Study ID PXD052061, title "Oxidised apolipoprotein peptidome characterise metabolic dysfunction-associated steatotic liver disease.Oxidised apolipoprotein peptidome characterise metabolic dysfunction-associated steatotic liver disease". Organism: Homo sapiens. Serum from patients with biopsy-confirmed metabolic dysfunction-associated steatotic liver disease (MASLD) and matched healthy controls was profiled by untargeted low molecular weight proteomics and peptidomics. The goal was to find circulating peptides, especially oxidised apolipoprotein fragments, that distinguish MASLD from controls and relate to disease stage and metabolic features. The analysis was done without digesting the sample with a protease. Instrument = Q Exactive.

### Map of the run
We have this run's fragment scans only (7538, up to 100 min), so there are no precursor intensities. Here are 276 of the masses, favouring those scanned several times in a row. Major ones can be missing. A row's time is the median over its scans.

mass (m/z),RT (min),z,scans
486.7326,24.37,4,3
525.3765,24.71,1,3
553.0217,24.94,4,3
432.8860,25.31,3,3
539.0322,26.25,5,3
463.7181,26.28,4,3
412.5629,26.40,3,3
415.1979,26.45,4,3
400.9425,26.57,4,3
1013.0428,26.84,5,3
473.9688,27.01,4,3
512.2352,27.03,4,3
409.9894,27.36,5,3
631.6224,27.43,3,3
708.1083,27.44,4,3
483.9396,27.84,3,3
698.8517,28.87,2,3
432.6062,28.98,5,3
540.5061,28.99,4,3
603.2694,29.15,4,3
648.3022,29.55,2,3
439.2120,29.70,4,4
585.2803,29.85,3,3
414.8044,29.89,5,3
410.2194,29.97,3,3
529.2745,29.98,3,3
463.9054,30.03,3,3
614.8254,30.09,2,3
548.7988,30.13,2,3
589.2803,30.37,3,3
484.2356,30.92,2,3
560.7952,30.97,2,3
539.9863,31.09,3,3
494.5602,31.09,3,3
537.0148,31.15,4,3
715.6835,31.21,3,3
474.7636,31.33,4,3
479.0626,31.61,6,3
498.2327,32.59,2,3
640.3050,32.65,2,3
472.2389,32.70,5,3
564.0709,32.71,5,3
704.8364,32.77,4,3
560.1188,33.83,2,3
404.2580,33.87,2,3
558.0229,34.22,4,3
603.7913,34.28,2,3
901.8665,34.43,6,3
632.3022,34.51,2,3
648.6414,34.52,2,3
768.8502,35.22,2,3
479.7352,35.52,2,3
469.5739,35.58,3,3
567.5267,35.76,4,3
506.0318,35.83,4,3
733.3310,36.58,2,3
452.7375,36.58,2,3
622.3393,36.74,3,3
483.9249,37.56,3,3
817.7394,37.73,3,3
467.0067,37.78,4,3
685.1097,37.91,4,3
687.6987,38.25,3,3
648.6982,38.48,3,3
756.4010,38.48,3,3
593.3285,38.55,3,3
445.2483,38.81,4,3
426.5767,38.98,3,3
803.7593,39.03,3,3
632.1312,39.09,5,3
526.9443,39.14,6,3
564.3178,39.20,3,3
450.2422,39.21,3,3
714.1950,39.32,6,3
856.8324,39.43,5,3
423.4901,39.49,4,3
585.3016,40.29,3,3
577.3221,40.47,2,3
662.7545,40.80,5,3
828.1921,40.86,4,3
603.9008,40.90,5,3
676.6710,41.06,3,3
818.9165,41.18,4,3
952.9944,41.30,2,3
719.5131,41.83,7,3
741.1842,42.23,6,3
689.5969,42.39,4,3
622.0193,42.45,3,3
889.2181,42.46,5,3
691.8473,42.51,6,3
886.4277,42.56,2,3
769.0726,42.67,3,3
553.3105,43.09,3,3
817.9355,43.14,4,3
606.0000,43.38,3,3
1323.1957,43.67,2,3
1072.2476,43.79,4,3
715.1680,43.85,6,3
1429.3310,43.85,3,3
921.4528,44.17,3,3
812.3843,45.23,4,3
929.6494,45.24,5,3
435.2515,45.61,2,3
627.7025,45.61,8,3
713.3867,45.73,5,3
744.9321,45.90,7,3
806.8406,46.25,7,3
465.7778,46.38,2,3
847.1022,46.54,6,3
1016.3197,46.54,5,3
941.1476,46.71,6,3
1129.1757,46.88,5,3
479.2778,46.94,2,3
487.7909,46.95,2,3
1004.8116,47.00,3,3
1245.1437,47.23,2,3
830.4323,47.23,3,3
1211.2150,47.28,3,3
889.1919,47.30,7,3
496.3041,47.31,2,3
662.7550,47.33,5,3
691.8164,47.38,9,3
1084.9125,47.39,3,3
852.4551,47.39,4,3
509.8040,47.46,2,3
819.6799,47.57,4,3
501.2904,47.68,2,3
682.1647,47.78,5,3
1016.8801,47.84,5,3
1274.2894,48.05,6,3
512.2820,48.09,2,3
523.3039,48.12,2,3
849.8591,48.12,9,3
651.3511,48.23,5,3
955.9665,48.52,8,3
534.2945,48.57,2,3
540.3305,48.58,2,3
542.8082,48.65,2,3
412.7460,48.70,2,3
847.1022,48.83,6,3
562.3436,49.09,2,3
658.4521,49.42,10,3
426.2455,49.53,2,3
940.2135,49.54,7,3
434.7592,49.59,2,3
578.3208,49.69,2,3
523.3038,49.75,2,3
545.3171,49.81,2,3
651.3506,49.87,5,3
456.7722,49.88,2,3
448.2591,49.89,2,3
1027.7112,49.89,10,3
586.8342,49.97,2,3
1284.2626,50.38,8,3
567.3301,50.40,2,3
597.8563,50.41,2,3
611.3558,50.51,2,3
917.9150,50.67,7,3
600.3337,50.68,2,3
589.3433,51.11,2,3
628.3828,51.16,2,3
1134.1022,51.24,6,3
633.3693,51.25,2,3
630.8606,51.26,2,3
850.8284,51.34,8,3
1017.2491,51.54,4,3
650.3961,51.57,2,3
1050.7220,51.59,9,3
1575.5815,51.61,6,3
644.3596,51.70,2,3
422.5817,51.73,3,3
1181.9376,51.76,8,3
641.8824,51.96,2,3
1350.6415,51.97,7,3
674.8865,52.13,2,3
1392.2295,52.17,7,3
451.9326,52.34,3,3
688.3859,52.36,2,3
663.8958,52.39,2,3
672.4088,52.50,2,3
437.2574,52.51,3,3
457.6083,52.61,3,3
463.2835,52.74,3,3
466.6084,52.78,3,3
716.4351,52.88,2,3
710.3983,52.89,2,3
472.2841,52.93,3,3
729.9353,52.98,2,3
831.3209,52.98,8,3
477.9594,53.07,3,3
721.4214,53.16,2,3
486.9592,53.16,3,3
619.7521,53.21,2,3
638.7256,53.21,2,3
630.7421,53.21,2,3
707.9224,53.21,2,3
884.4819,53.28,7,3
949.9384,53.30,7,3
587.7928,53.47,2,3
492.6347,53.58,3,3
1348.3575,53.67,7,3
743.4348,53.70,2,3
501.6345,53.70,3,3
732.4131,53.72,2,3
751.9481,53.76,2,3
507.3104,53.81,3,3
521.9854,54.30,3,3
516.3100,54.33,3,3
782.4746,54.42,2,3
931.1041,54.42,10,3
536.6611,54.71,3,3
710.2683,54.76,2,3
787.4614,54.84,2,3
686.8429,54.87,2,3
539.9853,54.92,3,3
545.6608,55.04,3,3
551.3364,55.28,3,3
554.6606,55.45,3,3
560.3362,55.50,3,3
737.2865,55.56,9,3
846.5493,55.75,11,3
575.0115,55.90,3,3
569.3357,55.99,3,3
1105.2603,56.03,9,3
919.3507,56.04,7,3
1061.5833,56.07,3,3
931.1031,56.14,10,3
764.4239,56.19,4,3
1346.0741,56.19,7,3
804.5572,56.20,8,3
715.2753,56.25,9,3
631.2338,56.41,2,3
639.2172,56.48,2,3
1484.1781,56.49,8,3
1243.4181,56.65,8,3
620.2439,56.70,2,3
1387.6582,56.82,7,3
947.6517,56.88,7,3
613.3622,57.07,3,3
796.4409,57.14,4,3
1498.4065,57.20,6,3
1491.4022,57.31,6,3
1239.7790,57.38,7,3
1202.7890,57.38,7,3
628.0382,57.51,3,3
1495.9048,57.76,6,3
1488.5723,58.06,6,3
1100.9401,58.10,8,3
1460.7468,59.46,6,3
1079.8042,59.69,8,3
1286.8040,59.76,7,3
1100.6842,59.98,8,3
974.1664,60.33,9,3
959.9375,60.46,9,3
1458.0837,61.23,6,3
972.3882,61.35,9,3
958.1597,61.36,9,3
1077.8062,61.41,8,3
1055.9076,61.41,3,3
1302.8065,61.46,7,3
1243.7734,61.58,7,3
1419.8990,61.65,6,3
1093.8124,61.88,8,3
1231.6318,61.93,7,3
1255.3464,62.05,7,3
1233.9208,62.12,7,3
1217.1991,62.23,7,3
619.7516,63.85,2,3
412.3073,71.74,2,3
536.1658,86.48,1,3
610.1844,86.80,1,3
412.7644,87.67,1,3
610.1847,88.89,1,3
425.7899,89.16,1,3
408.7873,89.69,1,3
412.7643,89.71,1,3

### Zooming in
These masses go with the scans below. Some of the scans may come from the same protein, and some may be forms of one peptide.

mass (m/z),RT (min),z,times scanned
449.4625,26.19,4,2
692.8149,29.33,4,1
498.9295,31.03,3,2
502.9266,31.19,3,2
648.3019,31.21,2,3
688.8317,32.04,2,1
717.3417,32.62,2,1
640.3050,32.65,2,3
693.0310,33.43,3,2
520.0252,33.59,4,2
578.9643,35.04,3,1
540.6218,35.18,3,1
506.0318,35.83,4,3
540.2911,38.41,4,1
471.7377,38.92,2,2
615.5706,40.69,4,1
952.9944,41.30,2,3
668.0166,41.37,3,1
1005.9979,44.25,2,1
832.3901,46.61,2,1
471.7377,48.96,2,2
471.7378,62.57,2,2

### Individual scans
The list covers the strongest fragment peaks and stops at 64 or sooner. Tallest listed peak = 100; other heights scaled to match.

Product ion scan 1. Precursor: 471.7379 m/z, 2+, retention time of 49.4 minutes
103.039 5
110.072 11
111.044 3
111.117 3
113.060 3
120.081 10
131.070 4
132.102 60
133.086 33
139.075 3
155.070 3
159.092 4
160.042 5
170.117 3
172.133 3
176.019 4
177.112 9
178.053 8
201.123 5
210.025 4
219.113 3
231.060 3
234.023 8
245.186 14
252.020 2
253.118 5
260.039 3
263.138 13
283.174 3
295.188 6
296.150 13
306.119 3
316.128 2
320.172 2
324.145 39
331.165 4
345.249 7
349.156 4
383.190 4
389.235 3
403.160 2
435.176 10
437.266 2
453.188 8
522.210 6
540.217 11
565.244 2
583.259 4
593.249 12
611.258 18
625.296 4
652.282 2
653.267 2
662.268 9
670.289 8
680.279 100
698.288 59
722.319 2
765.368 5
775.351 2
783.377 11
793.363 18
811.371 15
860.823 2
Proposed sequence: HWESASLL
P(correct): 95%
Source protein: Complement C3 (C3, P01024)
Ion assignments: 110.072 immonium H; 132.102 y1; 159.092 immonium W; 201.123 int SL; 245.186 y2; 296.150 a2; 316.128 int WE; 324.145 b2; 403.160 int WES; 435.176 b3-H2O; 453.188 b3; 522.210 b4-H2O; 540.217 b4; 583.259 a5; 593.249 b5-H2O; 611.258 b5; 670.289 a6; 680.279 b6-H2O; 698.288 b6; 783.377 a7; 793.363 b7-H2O; 811.371 b7

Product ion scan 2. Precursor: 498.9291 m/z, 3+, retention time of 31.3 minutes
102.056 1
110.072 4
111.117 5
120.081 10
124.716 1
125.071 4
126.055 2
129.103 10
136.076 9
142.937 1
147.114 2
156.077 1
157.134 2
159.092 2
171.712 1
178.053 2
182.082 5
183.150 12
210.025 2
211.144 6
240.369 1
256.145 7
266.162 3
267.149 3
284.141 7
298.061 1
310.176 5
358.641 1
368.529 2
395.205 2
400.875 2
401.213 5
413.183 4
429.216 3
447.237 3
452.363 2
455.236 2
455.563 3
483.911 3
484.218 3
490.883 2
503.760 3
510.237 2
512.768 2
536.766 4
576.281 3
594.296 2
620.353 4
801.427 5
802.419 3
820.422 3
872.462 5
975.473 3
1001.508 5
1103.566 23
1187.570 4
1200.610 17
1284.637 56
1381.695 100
Proposed sequence: IPPWEAPKEHKY
P(correct): 99%
Source protein: Coagulation factor XII (F12, P00748)
Ion assignments: 102.056 immonium E; 110.072 immonium H; 136.076 immonium Y; 159.092 immonium W; 182.082 y1; 183.150 a2; 211.144 b2; 256.145 int PW-CO; 266.162 int HK; 284.141 int PW; 310.176 y2; 395.205 int KEH; 401.213 y6++; 413.183 int PWE; 447.237 y3; 484.218 int PWEA; 510.237 int PPWE; 576.281 y4; 594.296 y9++; 620.353 int PKEHK; 801.427 y6; 872.462 y7; 1001.508 y8; 1187.570 y9; 1284.637 y10; 1381.695 y11

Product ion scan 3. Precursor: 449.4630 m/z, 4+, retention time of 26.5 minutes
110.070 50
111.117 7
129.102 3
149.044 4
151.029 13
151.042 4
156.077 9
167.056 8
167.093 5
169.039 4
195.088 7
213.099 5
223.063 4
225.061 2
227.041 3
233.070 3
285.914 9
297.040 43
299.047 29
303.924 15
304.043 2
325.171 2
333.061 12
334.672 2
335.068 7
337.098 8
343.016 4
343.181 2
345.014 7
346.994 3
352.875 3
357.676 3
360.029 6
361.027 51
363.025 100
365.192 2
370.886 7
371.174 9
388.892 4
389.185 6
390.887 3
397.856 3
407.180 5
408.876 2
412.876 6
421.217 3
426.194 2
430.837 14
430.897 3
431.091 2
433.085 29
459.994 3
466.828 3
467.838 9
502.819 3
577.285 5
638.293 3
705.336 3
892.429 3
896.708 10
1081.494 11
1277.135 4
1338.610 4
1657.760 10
Proposed sequence: HGLGHGHEQQHGLGHGH
P(correct): 99%
Source protein: Kininogen-1 (KNG1, P01042)
Ion assignments: 110.070 immonium H; 156.077 y1; 167.093 a2; 195.088 b2; 213.099 y2; 357.676 y7++; 365.192 b4; 407.180 y4; 577.285 y6; 638.293 b12++; 1081.494 b10; 1657.760 y16

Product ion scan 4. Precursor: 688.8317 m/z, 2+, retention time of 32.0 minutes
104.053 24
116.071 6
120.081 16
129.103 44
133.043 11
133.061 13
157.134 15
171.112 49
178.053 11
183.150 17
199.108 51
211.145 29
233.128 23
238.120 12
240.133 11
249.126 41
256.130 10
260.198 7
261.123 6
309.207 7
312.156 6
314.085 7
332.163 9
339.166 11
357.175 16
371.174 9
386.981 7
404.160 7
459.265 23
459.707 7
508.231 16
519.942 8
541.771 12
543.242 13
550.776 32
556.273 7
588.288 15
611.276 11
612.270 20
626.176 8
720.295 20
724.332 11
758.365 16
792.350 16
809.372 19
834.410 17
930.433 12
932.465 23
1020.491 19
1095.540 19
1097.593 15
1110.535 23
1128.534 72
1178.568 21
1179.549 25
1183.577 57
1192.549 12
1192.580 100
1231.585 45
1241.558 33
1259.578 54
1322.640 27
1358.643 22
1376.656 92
Proposed sequence: PTGTGESKC(cam)PLMV
P(correct): 99%
Source protein: Transthyretin (TTR, P02766)
Ion assignments: 104.053 immonium M; 133.043 immonium C(cam); 171.112 a2; 199.108 b2; 238.120 b3-H2O; 249.126 y2; 256.130 b3; 339.166 b4-H2O; 357.175 b4; 371.174 b8-NH3++; 459.265 y4; 459.707 b9++; 508.231 b10++; 543.242 b6; 612.270 b7-H2O; 758.365 b8; 834.410 y7; 1020.491 y9; 1110.535 b11-H2O; 1128.534 b11; 1178.568 y11; 1231.585 a12; 1241.558 b12-H2O; 1259.578 b12; 1376.656 p

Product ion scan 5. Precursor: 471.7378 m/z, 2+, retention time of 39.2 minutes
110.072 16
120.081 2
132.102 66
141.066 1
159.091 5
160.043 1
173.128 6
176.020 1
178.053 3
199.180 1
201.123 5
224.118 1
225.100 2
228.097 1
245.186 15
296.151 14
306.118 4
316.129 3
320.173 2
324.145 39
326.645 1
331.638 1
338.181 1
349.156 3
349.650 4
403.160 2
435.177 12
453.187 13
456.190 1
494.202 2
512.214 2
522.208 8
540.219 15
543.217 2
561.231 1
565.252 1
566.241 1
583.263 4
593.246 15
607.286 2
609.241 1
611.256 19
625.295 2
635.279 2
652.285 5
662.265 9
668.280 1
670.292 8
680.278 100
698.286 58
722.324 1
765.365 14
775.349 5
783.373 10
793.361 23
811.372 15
Same precursor as scan 1, but 10 min earlier. The peaks in common include scan 1's b2, b3, b4, b5, b6, b7, y1 and y2.
Proposed sequence: HWESASLL
P(correct): 90%
Source protein: Complement C3 (C3, P01024)
Ion assignments: 110.072 immonium H; 132.102 y1; 159.091 immonium W; 173.128 int SL-CO; 201.123 int SL; 245.186 y2; 296.151 a2; 316.129 int WE; 324.145 b2; 349.650 b6++; 403.160 int WES; 435.177 b3-H2O; 453.187 b3; 522.208 b4-H2O; 540.219 b4; 583.263 a5; 593.246 b5-H2O; 611.256 b5; 670.292 a6; 680.278 b6-H2O; 698.286 b6; 783.373 a7; 793.361 b7-H2O; 811.372 b7

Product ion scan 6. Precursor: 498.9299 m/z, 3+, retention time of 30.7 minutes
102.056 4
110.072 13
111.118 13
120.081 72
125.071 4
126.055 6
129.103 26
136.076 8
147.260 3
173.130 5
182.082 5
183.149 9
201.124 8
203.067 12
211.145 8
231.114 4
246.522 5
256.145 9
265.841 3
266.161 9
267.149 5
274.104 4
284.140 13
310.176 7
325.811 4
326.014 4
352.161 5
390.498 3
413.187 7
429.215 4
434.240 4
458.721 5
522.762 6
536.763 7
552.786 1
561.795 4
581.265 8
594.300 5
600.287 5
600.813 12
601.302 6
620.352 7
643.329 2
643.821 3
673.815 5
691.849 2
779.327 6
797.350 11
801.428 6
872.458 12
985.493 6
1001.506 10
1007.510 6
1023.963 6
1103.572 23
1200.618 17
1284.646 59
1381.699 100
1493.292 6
The same precursor as scan 2. The peaks in common include scan 2's y1, y2, y6, y7, y8, y9++, y10 and y11.
Proposed sequence: IPPWEAPKEHKY
P(correct): 99%
Source protein: Coagulation factor XII (F12, P00748)
Ion assignments: 102.056 immonium E; 110.072 immonium H; 136.076 immonium Y; 182.082 y1; 183.149 a2; 211.145 b2; 310.176 y2; 413.187 int PWE; 594.300 y9++; 620.352 int PKEHK; 801.428 y6; 872.458 y7; 1001.506 y8; 1284.646 y10; 1381.699 y11

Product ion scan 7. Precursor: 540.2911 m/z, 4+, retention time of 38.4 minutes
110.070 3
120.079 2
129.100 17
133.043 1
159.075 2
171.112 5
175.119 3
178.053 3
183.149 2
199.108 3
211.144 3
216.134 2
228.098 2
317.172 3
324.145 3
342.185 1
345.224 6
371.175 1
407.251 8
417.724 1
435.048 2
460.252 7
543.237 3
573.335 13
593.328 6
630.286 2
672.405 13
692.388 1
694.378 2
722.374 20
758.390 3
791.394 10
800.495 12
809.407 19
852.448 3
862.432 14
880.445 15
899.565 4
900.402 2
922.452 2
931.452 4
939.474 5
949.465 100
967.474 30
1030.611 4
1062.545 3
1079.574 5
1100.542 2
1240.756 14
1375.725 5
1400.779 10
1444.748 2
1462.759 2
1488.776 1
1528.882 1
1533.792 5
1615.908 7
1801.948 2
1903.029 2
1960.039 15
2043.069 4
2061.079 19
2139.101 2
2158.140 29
Compared with scan 4, this peptide measures about 781.49 Da heavier. Recurring here: that scan's b2 and b6. Shifted by that mass: scan 4's y2 to 1030.611 (y9 here), y4 to 1240.756 (y11 here), y7 to 1615.908 (y14 here), y9 to 1801.948 (y16 here), y11 to 1960.039 (y18 here).
Proposed sequence: PTGTGESKC(cam)PLMVKVLDAVR
P(correct): 99%
Source protein: Transthyretin (TTR, P02766)
Ion assignments: 133.043 immonium C(cam); 171.112 a2; 175.119 y1; 199.108 b2; 342.185 int PLM; 345.224 y3; 371.175 b8-NH3++; 460.252 y4; 543.237 b6; 573.335 y5; 630.286 b12++; 672.405 y6; 692.388 y12-NH3++; 800.495 y7; 899.565 y8; 900.402 b9-H2O; 1030.611 y9; 1079.574 p++; 1240.756 y11; 1400.779 y12; 1528.882 y13; 1615.908 y14; 1801.948 y16; 1903.029 y17; 1960.039 y18; 2043.069 y19-H2O; 2061.079 y19; 2158.140 p

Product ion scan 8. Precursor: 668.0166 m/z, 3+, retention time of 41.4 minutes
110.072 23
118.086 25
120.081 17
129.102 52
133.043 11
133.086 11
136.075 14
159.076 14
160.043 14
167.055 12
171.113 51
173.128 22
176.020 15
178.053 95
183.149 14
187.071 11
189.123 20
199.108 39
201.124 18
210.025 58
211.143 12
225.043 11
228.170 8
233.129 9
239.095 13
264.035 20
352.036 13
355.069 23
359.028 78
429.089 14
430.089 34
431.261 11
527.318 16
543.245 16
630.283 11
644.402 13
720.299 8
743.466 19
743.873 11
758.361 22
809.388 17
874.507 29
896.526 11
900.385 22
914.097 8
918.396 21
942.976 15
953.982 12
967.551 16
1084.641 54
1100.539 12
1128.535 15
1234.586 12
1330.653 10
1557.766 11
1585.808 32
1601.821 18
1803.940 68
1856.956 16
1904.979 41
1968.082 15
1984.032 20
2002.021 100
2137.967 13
Against scan 7, the neutral mass is about 156.11 Da lighter. The peaks in common include scan 7's b2 and b6. Shifted by that mass: that scan's y3 to 189.123 (y2 here), y7 to 644.402 (y6 here), y8 to 743.466 (y7 here), y9 to 874.507 (y8 here), y11 to 1084.641 (y10 here).
Proposed sequence: PTGTGESKC(cam)PLMVKVLDAV
P(correct): 99%
Source protein: Transthyretin (TTR, P02766)
Ion assignments: 118.086 y1; 133.043 immonium C(cam); 171.113 a2; 189.123 y2; 199.108 b2; 543.245 b6; 644.402 y6; 743.466 y7; 743.873 b14++; 758.361 b8; 874.507 y8; 900.385 b9-H2O; 918.396 b9; 942.976 b18++; 1084.641 y10; 1100.539 a11; 1128.535 b11; 1585.808 b15; 1803.940 y17; 1904.979 y18

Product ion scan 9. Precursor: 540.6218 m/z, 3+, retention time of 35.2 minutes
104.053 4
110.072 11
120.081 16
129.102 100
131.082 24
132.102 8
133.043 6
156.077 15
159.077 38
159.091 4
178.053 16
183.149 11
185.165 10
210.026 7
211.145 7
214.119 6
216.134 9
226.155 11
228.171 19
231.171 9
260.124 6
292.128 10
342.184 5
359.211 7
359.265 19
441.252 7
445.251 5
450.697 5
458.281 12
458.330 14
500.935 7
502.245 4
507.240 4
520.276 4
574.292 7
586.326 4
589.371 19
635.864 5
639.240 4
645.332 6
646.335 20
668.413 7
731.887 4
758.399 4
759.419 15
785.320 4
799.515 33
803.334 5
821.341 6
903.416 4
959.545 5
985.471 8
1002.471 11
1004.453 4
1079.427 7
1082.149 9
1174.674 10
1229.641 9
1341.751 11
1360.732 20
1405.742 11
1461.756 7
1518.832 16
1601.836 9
Proposed sequence: TGTGESKC(cam)PLMVKVL
P(correct): 99%
Source protein: Transthyretin (TTR, P02766)
Ion assignments: 104.053 immonium M; 131.082 a2; 132.102 y1; 133.043 immonium C(cam); 159.077 b2; 231.171 y2; 260.124 b3; 342.184 int PLM; 359.211 int MVK; 359.265 y3; 441.252 int PLMV; 450.697 b9-H2O++; 458.281 int MVKV; 458.330 y4; 507.240 b10-H2O++; 589.371 y5; 668.413 int PLMVKV; 799.515 y7; 803.334 b8-H2O; 821.341 b8; 959.545 y8; 1174.674 y10; 1360.732 y12; 1461.756 y13

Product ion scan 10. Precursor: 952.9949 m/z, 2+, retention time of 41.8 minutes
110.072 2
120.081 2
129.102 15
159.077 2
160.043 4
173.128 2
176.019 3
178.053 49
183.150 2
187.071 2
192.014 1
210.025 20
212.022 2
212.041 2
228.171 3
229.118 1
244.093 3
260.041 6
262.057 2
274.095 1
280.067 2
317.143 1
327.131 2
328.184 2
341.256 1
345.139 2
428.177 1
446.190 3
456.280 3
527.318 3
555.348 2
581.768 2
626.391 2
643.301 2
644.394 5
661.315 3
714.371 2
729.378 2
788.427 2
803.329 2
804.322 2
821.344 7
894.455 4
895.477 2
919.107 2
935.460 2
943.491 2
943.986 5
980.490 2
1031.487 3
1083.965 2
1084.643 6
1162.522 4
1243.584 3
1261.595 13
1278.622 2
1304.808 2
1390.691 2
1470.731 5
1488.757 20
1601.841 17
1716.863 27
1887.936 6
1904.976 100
Compared with scan 8, this peptide measures about 97.05 Da lighter. The peaks in common include that scan's y6 and y10. Shifted by that mass: that scan's b6 to 446.190 (b5 here), b8 to 661.315 (b7 here), b9 to 821.344 (b8 here), b11 to 1031.487 (b10 here), b15 to 1488.757 (b14 here).
Proposed sequence: TGTGESKC(cam)PLMVKVLDAV
P(correct): 99%
Source protein: Transthyretin (TTR, P02766)
Ion assignments: 159.077 b2; 317.143 b4; 328.184 int VLD; 341.256 int KVL; 345.139 int GTGE; 428.177 b5-H2O; 446.190 b5; 456.280 int KVLD; 581.768 b11++; 626.391 y6-H2O; 643.301 b7-H2O; 644.394 y6; 661.315 b7; 803.329 b8-H2O; 804.322 b8-NH3; 821.344 b8; 894.455 b17++; 943.986 p-H2O++; 1031.487 b10; 1084.643 y10; 1162.522 b11; 1243.584 b12-H2O; 1261.595 b12; 1470.731 b14-H2O; 1488.757 b14; 1601.841 b15; 1716.863 b16; 1904.976 p

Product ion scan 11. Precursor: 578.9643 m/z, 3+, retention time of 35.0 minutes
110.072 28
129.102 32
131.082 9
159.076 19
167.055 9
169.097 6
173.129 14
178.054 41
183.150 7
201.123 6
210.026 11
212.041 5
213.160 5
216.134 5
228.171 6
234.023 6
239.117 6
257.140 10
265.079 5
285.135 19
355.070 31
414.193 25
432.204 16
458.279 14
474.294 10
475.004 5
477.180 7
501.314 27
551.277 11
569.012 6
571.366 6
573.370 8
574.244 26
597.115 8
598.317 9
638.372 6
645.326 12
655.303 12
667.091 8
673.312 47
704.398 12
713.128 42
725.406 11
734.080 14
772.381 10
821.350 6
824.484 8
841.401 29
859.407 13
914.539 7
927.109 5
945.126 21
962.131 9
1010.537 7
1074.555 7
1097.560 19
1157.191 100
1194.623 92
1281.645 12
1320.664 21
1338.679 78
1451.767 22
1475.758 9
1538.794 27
Against scan 9, the neutral mass is about 115.03 Da heavier. The peaks in common include scan 9's b2 and b8. Moved by the same mass: scan 9's y3 to 474.294 (y4 here), y4 to 573.370 (y5 here), y5 to 704.398 (y6 here), y7 to 914.539 (y8 here), y8 to 1074.555 (y9 here).
Proposed sequence: TGTGESKC(cam)PLMVKVLD
P(correct): 90%
Source protein: Transthyretin (TTR, P02766)
Ion assignments: 131.082 a2; 159.076 b2; 474.294 y4; 573.370 y5; 704.398 y6; 821.350 b8; 914.539 y8; 1074.555 y9; 1475.758 y13

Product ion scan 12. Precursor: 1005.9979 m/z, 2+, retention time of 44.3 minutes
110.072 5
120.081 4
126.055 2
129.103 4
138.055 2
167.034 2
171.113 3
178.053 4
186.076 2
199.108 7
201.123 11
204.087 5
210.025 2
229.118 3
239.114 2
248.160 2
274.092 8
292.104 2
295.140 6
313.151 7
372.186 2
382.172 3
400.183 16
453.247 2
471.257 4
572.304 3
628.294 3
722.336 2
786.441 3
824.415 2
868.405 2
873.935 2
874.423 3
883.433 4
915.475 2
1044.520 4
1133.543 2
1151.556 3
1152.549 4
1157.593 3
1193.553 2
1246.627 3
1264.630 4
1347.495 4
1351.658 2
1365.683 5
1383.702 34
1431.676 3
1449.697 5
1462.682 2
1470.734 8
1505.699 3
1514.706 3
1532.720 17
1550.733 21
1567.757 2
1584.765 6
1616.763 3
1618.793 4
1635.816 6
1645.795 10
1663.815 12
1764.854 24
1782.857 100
Proposed sequence: DIPTNSPELEETLTHTIT
P(correct): 99%
Source protein: Kininogen-1 (KNG1, P01042)
Ion assignments: 110.072 immonium H; 171.113 int PT-CO; 199.108 int PT; 201.123 a2; 229.118 b2; 239.114 int TH; 295.140 int PTN-H2O; 313.151 int PTN; 400.183 int PTNS; 453.247 y4-H2O; 471.257 y4; 572.304 y5; 628.294 b6; 786.441 y7; 883.433 y16-NH3++; 915.475 y8; 1044.520 y9; 1157.593 y10; 1365.683 y12-H2O; 1383.702 y12; 1470.734 y13; 1567.757 y14-NH3; 1584.765 y14; 1764.854 y16-H2O; 1782.857 y16

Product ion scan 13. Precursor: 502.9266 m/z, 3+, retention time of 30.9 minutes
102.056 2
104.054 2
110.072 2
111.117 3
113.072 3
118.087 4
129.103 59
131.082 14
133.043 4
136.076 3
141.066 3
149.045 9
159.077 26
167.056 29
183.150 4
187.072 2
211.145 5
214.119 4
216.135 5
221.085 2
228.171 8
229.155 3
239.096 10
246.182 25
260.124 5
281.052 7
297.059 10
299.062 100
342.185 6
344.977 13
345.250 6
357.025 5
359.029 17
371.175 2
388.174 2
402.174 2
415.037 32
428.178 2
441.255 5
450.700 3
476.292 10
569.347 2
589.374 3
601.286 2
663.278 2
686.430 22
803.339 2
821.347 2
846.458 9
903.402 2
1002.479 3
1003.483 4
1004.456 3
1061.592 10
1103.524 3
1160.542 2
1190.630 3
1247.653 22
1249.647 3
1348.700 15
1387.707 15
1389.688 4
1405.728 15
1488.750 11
Compared with scan 9, the neutral mass is about 113.09 Da lighter. The peaks in common include that scan's b2, b3 and b8. Shifted by that mass: scan 9's y2 to 118.087 (y1 here), y3 to 246.182 (y2 here), y4 to 345.250 (y3 here), y5 to 476.292 (y4 here), y7 to 686.430 (y6 here).
Proposed sequence: TGTGESKC(cam)PLMVKV
P(correct): 99%
Source protein: Transthyretin (TTR, P02766)
Ion assignments: 102.056 immonium E; 104.054 immonium M; 118.087 y1; 131.082 a2; 133.043 immonium C(cam); 141.066 b2-H2O; 159.077 b2; 228.171 y2-H2O; 229.155 y2-NH3; 246.182 y2; 260.124 b3; 342.185 int PLM; 345.250 y3; 371.175 int C(cam)PL; 402.174 b8-H2O++; 428.178 b5-H2O; 441.255 int PLMV; 450.700 b9-H2O++; 476.292 y4; 569.347 int PLMVK; 589.374 y5; 686.430 y6; 803.339 b8-H2O; 821.347 b8; 846.458 y7; 1061.592 y9; 1190.630 y10; 1247.653 y11; 1348.700 y12; 1387.707 y13-H2O; 1389.688 b13; 1405.728 y13

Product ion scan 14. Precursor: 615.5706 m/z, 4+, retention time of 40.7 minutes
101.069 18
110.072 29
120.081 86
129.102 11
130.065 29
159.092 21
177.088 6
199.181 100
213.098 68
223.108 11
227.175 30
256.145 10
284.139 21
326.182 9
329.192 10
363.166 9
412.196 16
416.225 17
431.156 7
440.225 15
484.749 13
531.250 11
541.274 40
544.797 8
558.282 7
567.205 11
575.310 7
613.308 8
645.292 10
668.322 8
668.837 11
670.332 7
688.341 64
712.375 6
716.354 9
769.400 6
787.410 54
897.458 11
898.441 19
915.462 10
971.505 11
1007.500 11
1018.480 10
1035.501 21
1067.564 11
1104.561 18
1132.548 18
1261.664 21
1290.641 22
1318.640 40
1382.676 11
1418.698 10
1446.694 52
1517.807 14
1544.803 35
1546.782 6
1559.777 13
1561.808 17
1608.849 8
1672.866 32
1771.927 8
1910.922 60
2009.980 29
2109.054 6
Proposed sequence: IIGGQKAKM(ox)GNFPWQVFTNIHG
P(correct): 90%
Source protein: Complement C1r subcomponent (C1R, P00736)
Ion assignments: 101.069 immonium Q; 110.072 immonium H; 120.081 immonium F; 159.092 immonium W; 199.181 a2; 213.098 y2; 227.175 b2; 256.145 int PW-CO; 284.139 int PW; 326.182 y3; 363.166 int FTN; 412.196 int PWQ; 440.225 y4; 541.274 y5; 670.332 y6-H2O; 688.341 y6; 769.400 y7-H2O; 787.410 y7; 897.458 y8-H2O; 898.441 y8-NH3; 915.462 y8; 1261.664 b12; 1544.803 b14; 1672.866 b15; 1771.927 b16

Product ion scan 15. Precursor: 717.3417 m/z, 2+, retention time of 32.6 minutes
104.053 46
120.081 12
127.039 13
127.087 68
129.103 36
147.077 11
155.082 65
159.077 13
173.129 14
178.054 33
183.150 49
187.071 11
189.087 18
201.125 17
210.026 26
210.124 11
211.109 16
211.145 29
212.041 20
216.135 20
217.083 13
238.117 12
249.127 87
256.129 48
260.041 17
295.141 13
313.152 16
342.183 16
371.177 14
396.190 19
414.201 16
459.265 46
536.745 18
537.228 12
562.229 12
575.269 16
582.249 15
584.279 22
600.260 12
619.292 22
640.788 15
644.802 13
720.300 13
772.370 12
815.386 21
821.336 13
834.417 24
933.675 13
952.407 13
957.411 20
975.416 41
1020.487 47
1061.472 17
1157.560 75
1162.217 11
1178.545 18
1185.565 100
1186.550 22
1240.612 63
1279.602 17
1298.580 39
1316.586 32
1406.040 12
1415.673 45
Against scan 4, this peptide measures about 57.02 Da heavier. The peaks in common include scan 4's y2, y4, y7, y9 and y11. Moved by the same mass: that scan's b2 to 256.129 (b3 here), b3 to 313.152 (b4 here), b4 to 414.201 (b5 here), b6 to 600.260 (b7 here), b8 to 815.386 (b9 here).
Proposed sequence: GPTGTGESKC(cam)PLMV
P(correct): 99%
Source protein: Transthyretin (TTR, P02766)
Ion assignments: 104.053 immonium M; 127.087 a2; 155.082 b2; 159.077 int TG; 183.150 int PL-CO; 187.071 int GE; 189.087 int ES-CO; 211.145 int PL; 216.135 int SK; 217.083 int ES; 238.117 b3-H2O; 249.127 y2; 256.129 b3; 295.141 b4-H2O; 313.152 b4; 342.183 int PLM; 371.177 int C(cam)PL; 396.190 b5-H2O; 414.201 b5; 459.265 y4; 536.745 b11++; 582.249 b7-H2O; 584.279 b12-H2O++; 600.260 b7; 619.292 y5; 815.386 b9; 834.417 y7; 957.411 b10-H2O; 975.416 b10; 1020.487 y9; 1157.560 a12; 1178.545 y11; 1185.565 b12; 1279.602 y12; 1298.580 b13-H2O; 1316.586 b13

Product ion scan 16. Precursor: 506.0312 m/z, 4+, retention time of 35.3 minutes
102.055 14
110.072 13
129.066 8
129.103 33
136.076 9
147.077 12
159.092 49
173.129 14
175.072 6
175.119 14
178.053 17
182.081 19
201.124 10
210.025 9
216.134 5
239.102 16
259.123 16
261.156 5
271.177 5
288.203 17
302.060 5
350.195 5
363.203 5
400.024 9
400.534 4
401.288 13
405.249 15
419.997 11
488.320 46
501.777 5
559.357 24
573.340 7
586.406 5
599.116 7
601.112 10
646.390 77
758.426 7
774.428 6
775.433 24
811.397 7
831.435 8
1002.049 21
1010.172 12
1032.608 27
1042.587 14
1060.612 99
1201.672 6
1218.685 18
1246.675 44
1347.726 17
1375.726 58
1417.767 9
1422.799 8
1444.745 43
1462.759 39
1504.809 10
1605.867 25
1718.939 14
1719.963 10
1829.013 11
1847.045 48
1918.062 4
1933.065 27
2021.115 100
Proposed sequence: SSKITHRIHWESASLLR
P(correct): 99%
Source protein: Complement C3 (C3, P01024)
Ion assignments: 102.055 immonium E; 110.072 immonium H; 147.077 a2; 159.092 immonium W; 173.129 int SL-CO; 175.072 b2; 175.119 y1; 201.124 int SL; 216.134 int SK; 271.177 y2-NH3; 288.203 y2; 401.288 y3; 488.320 y4; 501.777 p-NH3++++; 559.357 y5; 646.390 y6; 775.433 y7; 1032.608 a9; 1042.587 b9-H2O; 1060.612 b9; 1218.685 a10; 1246.675 b10; 1347.726 a11; 1375.726 b11; 1444.745 b12-H2O; 1462.759 b12; 1504.809 y12; 1605.867 y13; 1718.939 y14; 1847.045 y15; 2021.115 p

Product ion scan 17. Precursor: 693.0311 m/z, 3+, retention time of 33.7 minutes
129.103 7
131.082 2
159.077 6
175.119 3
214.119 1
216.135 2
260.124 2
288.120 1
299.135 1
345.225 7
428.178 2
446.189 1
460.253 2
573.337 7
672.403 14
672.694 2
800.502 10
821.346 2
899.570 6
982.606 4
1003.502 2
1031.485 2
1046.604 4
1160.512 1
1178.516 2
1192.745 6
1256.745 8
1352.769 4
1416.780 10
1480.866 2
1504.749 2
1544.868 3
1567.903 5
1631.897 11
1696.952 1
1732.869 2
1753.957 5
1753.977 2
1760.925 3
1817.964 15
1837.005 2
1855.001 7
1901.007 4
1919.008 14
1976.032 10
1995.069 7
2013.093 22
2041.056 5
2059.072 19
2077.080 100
Against scan 7, this peptide measures about 81.06 Da lighter. The peaks in common include that scan's y1, y3, y4, y5, y6, y7 and y8.
Proposed sequence: TGTGESKC(cam)PLM(ox)VKVLDAVR
P(correct): 99%
Source protein: Transthyretin (TTR, P02766)
Ion assignments: 131.082 a2; 159.077 b2; 175.119 y1; 216.135 int SK; 260.124 b3; 288.120 int TGE; 299.135 b4-H2O; 345.225 y3; 428.178 b5-H2O; 446.189 b5; 460.253 y4; 573.337 y5; 672.403 y6; 800.502 y7; 821.346 b8; 899.570 y8; 982.606 y9-CH4SO; 1031.485 b10; 1046.604 y9; 1160.512 b11-H2O; 1178.516 b11; 1192.745 y11-CH4SO; 1256.745 y11; 1352.769 y12-CH4SO; 1416.780 y12; 1480.866 y13-CH4SO; 1504.749 b14; 1544.868 y13; 1567.903 y14-CH4SO; 1631.897 y14; 1696.952 y15-CH4SO; 1732.869 b16; 1753.957 y16-CH4SO; 1760.925 y15; 1817.964 y16; 1901.007 y17-H2O; 1919.008 y17; 1976.032 y18; 2077.080 p

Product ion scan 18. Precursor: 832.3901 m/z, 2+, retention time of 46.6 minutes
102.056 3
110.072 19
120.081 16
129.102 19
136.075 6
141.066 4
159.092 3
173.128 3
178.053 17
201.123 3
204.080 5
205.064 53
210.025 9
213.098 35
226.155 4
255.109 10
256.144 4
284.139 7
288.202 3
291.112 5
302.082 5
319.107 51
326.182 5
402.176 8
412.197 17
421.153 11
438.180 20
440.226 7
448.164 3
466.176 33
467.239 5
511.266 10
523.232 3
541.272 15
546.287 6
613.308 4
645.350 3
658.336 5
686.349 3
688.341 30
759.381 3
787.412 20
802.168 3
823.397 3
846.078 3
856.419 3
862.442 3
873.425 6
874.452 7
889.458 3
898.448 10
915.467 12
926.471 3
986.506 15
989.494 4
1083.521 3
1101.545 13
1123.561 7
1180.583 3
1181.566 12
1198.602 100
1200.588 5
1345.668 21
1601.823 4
Compared with scan 14, the neutral mass is about 795.49 Da lighter. The peaks in common include scan 14's y2, y3, y4, y5, y6, y7 and y8. Moved by the same mass: that scan's b12 to 466.176 (b4 here).
Proposed sequence: M(ox)GNFPWQVFTNIHG
P(correct): 99%
Source protein: Complement C1r subcomponent (C1R, P00736)
Ion assignments: 110.072 immonium H; 120.081 immonium F; 141.066 b2-CH4SO; 159.092 immonium W; 205.064 b2; 213.098 y2; 255.109 b3-CH4SO; 256.144 int PW-CO; 284.139 int PW; 291.112 a3; 302.082 b3-NH3; 319.107 b3; 326.182 y3; 402.176 b4-CH4SO; 412.197 int PWQ; 438.180 a4; 440.226 y4; 448.164 b4-H2O; 466.176 b4; 511.266 int PWQV; 541.272 y5; 658.336 int PWQVF; 688.341 y6; 759.381 int PWQVFT; 787.412 y7; 898.448 y8-NH3; 915.467 y8; 1101.545 y9; 1180.583 y10-H2O; 1181.566 y10-NH3; 1198.602 y10; 1345.668 y11

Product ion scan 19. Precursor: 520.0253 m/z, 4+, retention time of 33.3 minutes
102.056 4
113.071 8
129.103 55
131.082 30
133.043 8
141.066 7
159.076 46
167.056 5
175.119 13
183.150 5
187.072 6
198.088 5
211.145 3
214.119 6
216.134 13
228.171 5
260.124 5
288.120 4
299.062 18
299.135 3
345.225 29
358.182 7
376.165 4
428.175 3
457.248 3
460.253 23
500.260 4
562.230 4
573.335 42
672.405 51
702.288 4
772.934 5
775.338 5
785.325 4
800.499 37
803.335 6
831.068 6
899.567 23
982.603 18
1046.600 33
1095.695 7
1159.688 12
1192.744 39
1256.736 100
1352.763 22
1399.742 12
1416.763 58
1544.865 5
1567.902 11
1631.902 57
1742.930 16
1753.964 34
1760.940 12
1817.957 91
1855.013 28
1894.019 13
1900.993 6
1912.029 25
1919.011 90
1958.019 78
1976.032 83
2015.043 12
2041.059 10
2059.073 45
The same neutral mass as scan 17, at another charge and at about the same time. Recurring here: that scan's y11, y12, y13, y14, y15, y16, y17 and y18.
Proposed sequence: TGTGESKC(cam)PLM(ox)VKVLDAVR
P(correct): 99%
Source protein: Transthyretin (TTR, P02766)
Ion assignments: 102.056 immonium E; 131.082 a2; 133.043 immonium C(cam); 141.066 b2-H2O; 159.076 b2; 175.119 y1; 183.150 int PL-CO; 187.072 int GE; 211.145 int PL; 216.134 int SK; 228.171 int VK; 260.124 b3; 288.120 int TGE; 299.135 b4-H2O; 345.225 y3; 358.182 int PLM(ox); 376.165 int SKC(cam); 428.175 b5-H2O; 457.248 int PLM(ox)V; 460.253 y4; 573.335 y5; 672.405 y6; 772.934 y13++; 800.499 y7; 803.335 b8-H2O; 899.567 y8; 982.603 y9-CH4SO; 1046.600 y9; 1095.695 y10-CH4SO; 1159.688 y10; 1192.744 y11-CH4SO; 1256.736 y11; 1352.763 y12-CH4SO; 1399.742 y12-NH3; 1416.763 y12; 1544.865 y13; 1567.902 y14-CH4SO; 1631.902 y14; 1742.930 y15-H2O; 1753.964 y16-CH4SO; 1760.940 y15; 1817.957 y16; 1855.013 y17-CH4SO; 1900.993 y17-H2O; 1912.029 y18-CH4SO; 1919.011 y17; 1958.019 y18-H2O; 1976.032 y18

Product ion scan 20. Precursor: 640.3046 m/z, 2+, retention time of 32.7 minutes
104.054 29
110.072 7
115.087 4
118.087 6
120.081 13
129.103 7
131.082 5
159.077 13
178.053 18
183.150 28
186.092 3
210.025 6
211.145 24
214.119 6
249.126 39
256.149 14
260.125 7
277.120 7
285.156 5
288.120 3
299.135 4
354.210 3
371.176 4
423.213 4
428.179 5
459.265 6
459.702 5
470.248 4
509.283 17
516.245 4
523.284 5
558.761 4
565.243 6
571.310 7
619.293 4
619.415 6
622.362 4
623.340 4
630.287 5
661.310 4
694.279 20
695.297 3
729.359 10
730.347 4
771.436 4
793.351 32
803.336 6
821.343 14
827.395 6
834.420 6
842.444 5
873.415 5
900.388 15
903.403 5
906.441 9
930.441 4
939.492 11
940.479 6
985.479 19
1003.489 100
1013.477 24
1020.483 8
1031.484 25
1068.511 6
Compared with scan 4, the neutral mass is about 97.05 Da lighter. Shared peaks include scan 4's y2, y4, y7 and y9. Moved by the same mass, divided by the ion's charge: scan 4's b3 to 159.077 (b2 here), b4 to 260.125 (b3 here), b8 to 661.310 (b7 here), b10++ to 459.702 (b9++ here), b11 to 1031.484 (b10 here).
Proposed sequence: TGTGESKC(cam)PLMV
P(correct): 99%
Source protein: Transthyretin (TTR, P02766)
Ion assignments: 104.054 immonium M; 118.087 y1; 131.082 a2; 159.077 b2; 249.126 y2; 260.125 b3; 288.120 int TGE; 299.135 b4-H2O; 371.176 int C(cam)PL; 428.179 b5-H2O; 459.265 y4; 459.702 b9++; 516.245 b10++; 619.293 y5; 661.310 b7; 793.351 a8; 803.336 b8-H2O; 821.343 b8; 834.420 y7; 900.388 b9-H2O; 1003.489 a10; 1013.477 b10-H2O; 1020.483 y9; 1031.484 b10

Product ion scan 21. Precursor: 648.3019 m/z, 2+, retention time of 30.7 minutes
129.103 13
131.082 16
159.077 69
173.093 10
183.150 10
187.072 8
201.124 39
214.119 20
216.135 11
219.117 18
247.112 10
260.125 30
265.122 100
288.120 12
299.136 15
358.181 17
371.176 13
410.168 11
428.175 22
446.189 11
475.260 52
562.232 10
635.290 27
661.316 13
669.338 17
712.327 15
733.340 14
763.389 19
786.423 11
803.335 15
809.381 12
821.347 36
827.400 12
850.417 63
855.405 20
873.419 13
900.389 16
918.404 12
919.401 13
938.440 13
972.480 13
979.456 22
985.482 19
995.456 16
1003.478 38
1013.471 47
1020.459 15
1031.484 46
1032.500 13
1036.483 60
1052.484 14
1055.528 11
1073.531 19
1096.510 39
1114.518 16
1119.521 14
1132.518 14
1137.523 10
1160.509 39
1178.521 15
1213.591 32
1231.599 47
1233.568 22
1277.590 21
Against scan 20, this peptide measures about 15.99 Da heavier. Recurring here: scan 20's b2, b3, b7, b8 and b10. Moved by the same mass: that scan's y2 to 265.122, y4 to 475.260, y5 to 635.290, y7 to 850.417, y9 to 1036.483.
Proposed sequence: TGTGESKC(cam)PLM(ox)V
P(correct): 99%
Source protein: Transthyretin (TTR, P02766)
Ion assignments: 131.082 a2; 159.077 b2; 187.072 int GE; 201.124 y2-CH4SO; 216.135 int SK; 247.112 y2-H2O; 260.125 b3; 265.122 y2; 288.120 int TGE; 299.136 b4-H2O; 358.181 int PLM(ox); 371.176 int C(cam)PL; 428.175 b5-H2O; 446.189 b5; 475.260 y4; 635.290 y5; 661.316 b7; 763.389 y6; 786.423 y7-CH4SO; 803.335 b8-H2O; 821.347 b8; 850.417 y7; 900.389 b9-H2O; 918.404 b9; 919.401 b9 isotope; 972.480 y9-CH4SO; 979.456 y8; 1013.471 b10-H2O; 1031.484 b10; 1036.483 y9; 1073.531 y10-CH4SO; 1114.518 b11-CH4SO; 1119.521 y10-H2O; 1137.523 y10; 1160.509 b11-H2O; 1178.521 b11

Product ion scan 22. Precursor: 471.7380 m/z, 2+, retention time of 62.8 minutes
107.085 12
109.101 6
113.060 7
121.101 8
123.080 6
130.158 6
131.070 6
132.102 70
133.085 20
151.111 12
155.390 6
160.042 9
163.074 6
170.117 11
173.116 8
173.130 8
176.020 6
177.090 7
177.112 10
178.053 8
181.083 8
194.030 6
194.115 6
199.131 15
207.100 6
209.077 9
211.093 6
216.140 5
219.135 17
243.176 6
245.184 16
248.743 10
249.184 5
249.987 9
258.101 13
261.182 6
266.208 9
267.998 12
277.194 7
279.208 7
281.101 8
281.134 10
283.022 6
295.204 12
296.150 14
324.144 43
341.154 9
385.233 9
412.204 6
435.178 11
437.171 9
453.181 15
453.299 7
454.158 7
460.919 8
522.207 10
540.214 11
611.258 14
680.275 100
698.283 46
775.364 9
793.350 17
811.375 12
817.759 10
Same precursor as scan 1, but 13 min later. Recurring here: that scan's b2, b3, b4, b5, b6, b7, y1 and y2.
Proposed sequence: HWESASLL
P(correct): 95%
Source protein: Complement C3 (C3, P01024)
Ion assignments: 132.102 y1; 245.184 y2; 296.150 a2; 324.144 b2; 435.178 b3-H2O; 453.181 b3; 522.207 b4-H2O; 540.214 b4; 611.258 b5; 680.275 b6-H2O; 698.283 b6; 793.350 b7-H2O; 811.375 b7

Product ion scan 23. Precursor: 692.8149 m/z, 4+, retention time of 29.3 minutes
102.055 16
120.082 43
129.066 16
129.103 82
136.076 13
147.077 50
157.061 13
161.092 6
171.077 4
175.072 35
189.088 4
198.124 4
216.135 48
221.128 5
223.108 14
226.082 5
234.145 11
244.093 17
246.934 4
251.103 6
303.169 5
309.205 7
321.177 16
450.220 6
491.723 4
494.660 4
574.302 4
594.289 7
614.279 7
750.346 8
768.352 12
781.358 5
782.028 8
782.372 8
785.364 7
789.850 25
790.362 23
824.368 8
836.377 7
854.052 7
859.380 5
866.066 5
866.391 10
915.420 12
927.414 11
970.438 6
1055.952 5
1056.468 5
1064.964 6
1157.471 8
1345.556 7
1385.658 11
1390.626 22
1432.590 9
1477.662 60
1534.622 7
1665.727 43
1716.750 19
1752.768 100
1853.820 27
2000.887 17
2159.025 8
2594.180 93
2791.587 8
Proposed sequence: unassigned

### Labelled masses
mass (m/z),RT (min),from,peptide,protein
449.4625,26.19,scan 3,HGLGHGHEQQHGLGHGH,KNG1
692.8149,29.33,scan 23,not assigned,-
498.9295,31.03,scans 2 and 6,IPPWEAPKEHKY,F12
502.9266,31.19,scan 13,TGTGESKC(cam)PLMVKV,TTR
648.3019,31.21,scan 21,TGTGESKC(cam)PLM(ox)V,TTR
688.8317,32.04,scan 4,PTGTGESKC(cam)PLMV,TTR
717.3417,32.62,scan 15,GPTGTGESKC(cam)PLMV,TTR
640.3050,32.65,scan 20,TGTGESKC(cam)PLMV,TTR
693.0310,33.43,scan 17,TGTGESKC(cam)PLM(ox)VKVLDAVR,TTR
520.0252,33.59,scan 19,TGTGESKC(cam)PLM(ox)VKVLDAVR,TTR
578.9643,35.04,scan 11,TGTGESKC(cam)PLMVKVLD,TTR
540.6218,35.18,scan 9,TGTGESKC(cam)PLMVKVL,TTR
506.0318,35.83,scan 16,SSKITHRIHWESASLLR,C3
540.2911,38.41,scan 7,PTGTGESKC(cam)PLMVKVLDAVR,TTR
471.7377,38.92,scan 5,HWESASLL,C3
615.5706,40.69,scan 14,IIGGQKAKM(ox)GNFPWQVFTNIHG,C1R
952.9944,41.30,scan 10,TGTGESKC(cam)PLMVKVLDAV,TTR
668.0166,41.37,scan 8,PTGTGESKC(cam)PLMVKVLDAV,TTR
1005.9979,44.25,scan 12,DIPTNSPELEETLTHTIT,KNG1
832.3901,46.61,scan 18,M(ox)GNFPWQVFTNIHG,C1R
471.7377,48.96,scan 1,HWESASLL,C3
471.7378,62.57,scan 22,HWESASLL,C3

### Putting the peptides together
- Scans 1, 5, 16 and 22: 2 peptides of Complement C3 (C3, P01024). These scans cover residues 1304-1320 of its 1663 residues.
- Scans 3 and 12: 2 peptides of Kininogen-1 (KNG1, P01042). These scans cover residues 270-287 and 459-475 of its 644 residues.
- Scans 4, 7, 8, 9, 10, 11, 13, 15, 17, 19, 20 and 21: 10 peptides of Transthyretin (TTR, P02766). These scans cover residues 21-41 of its 147 residues.
- Scans 14 and 18: 2 peptides of Complement C1r subcomponent (C1R, P00736). These scans cover residues 464-485 of its 705 residues.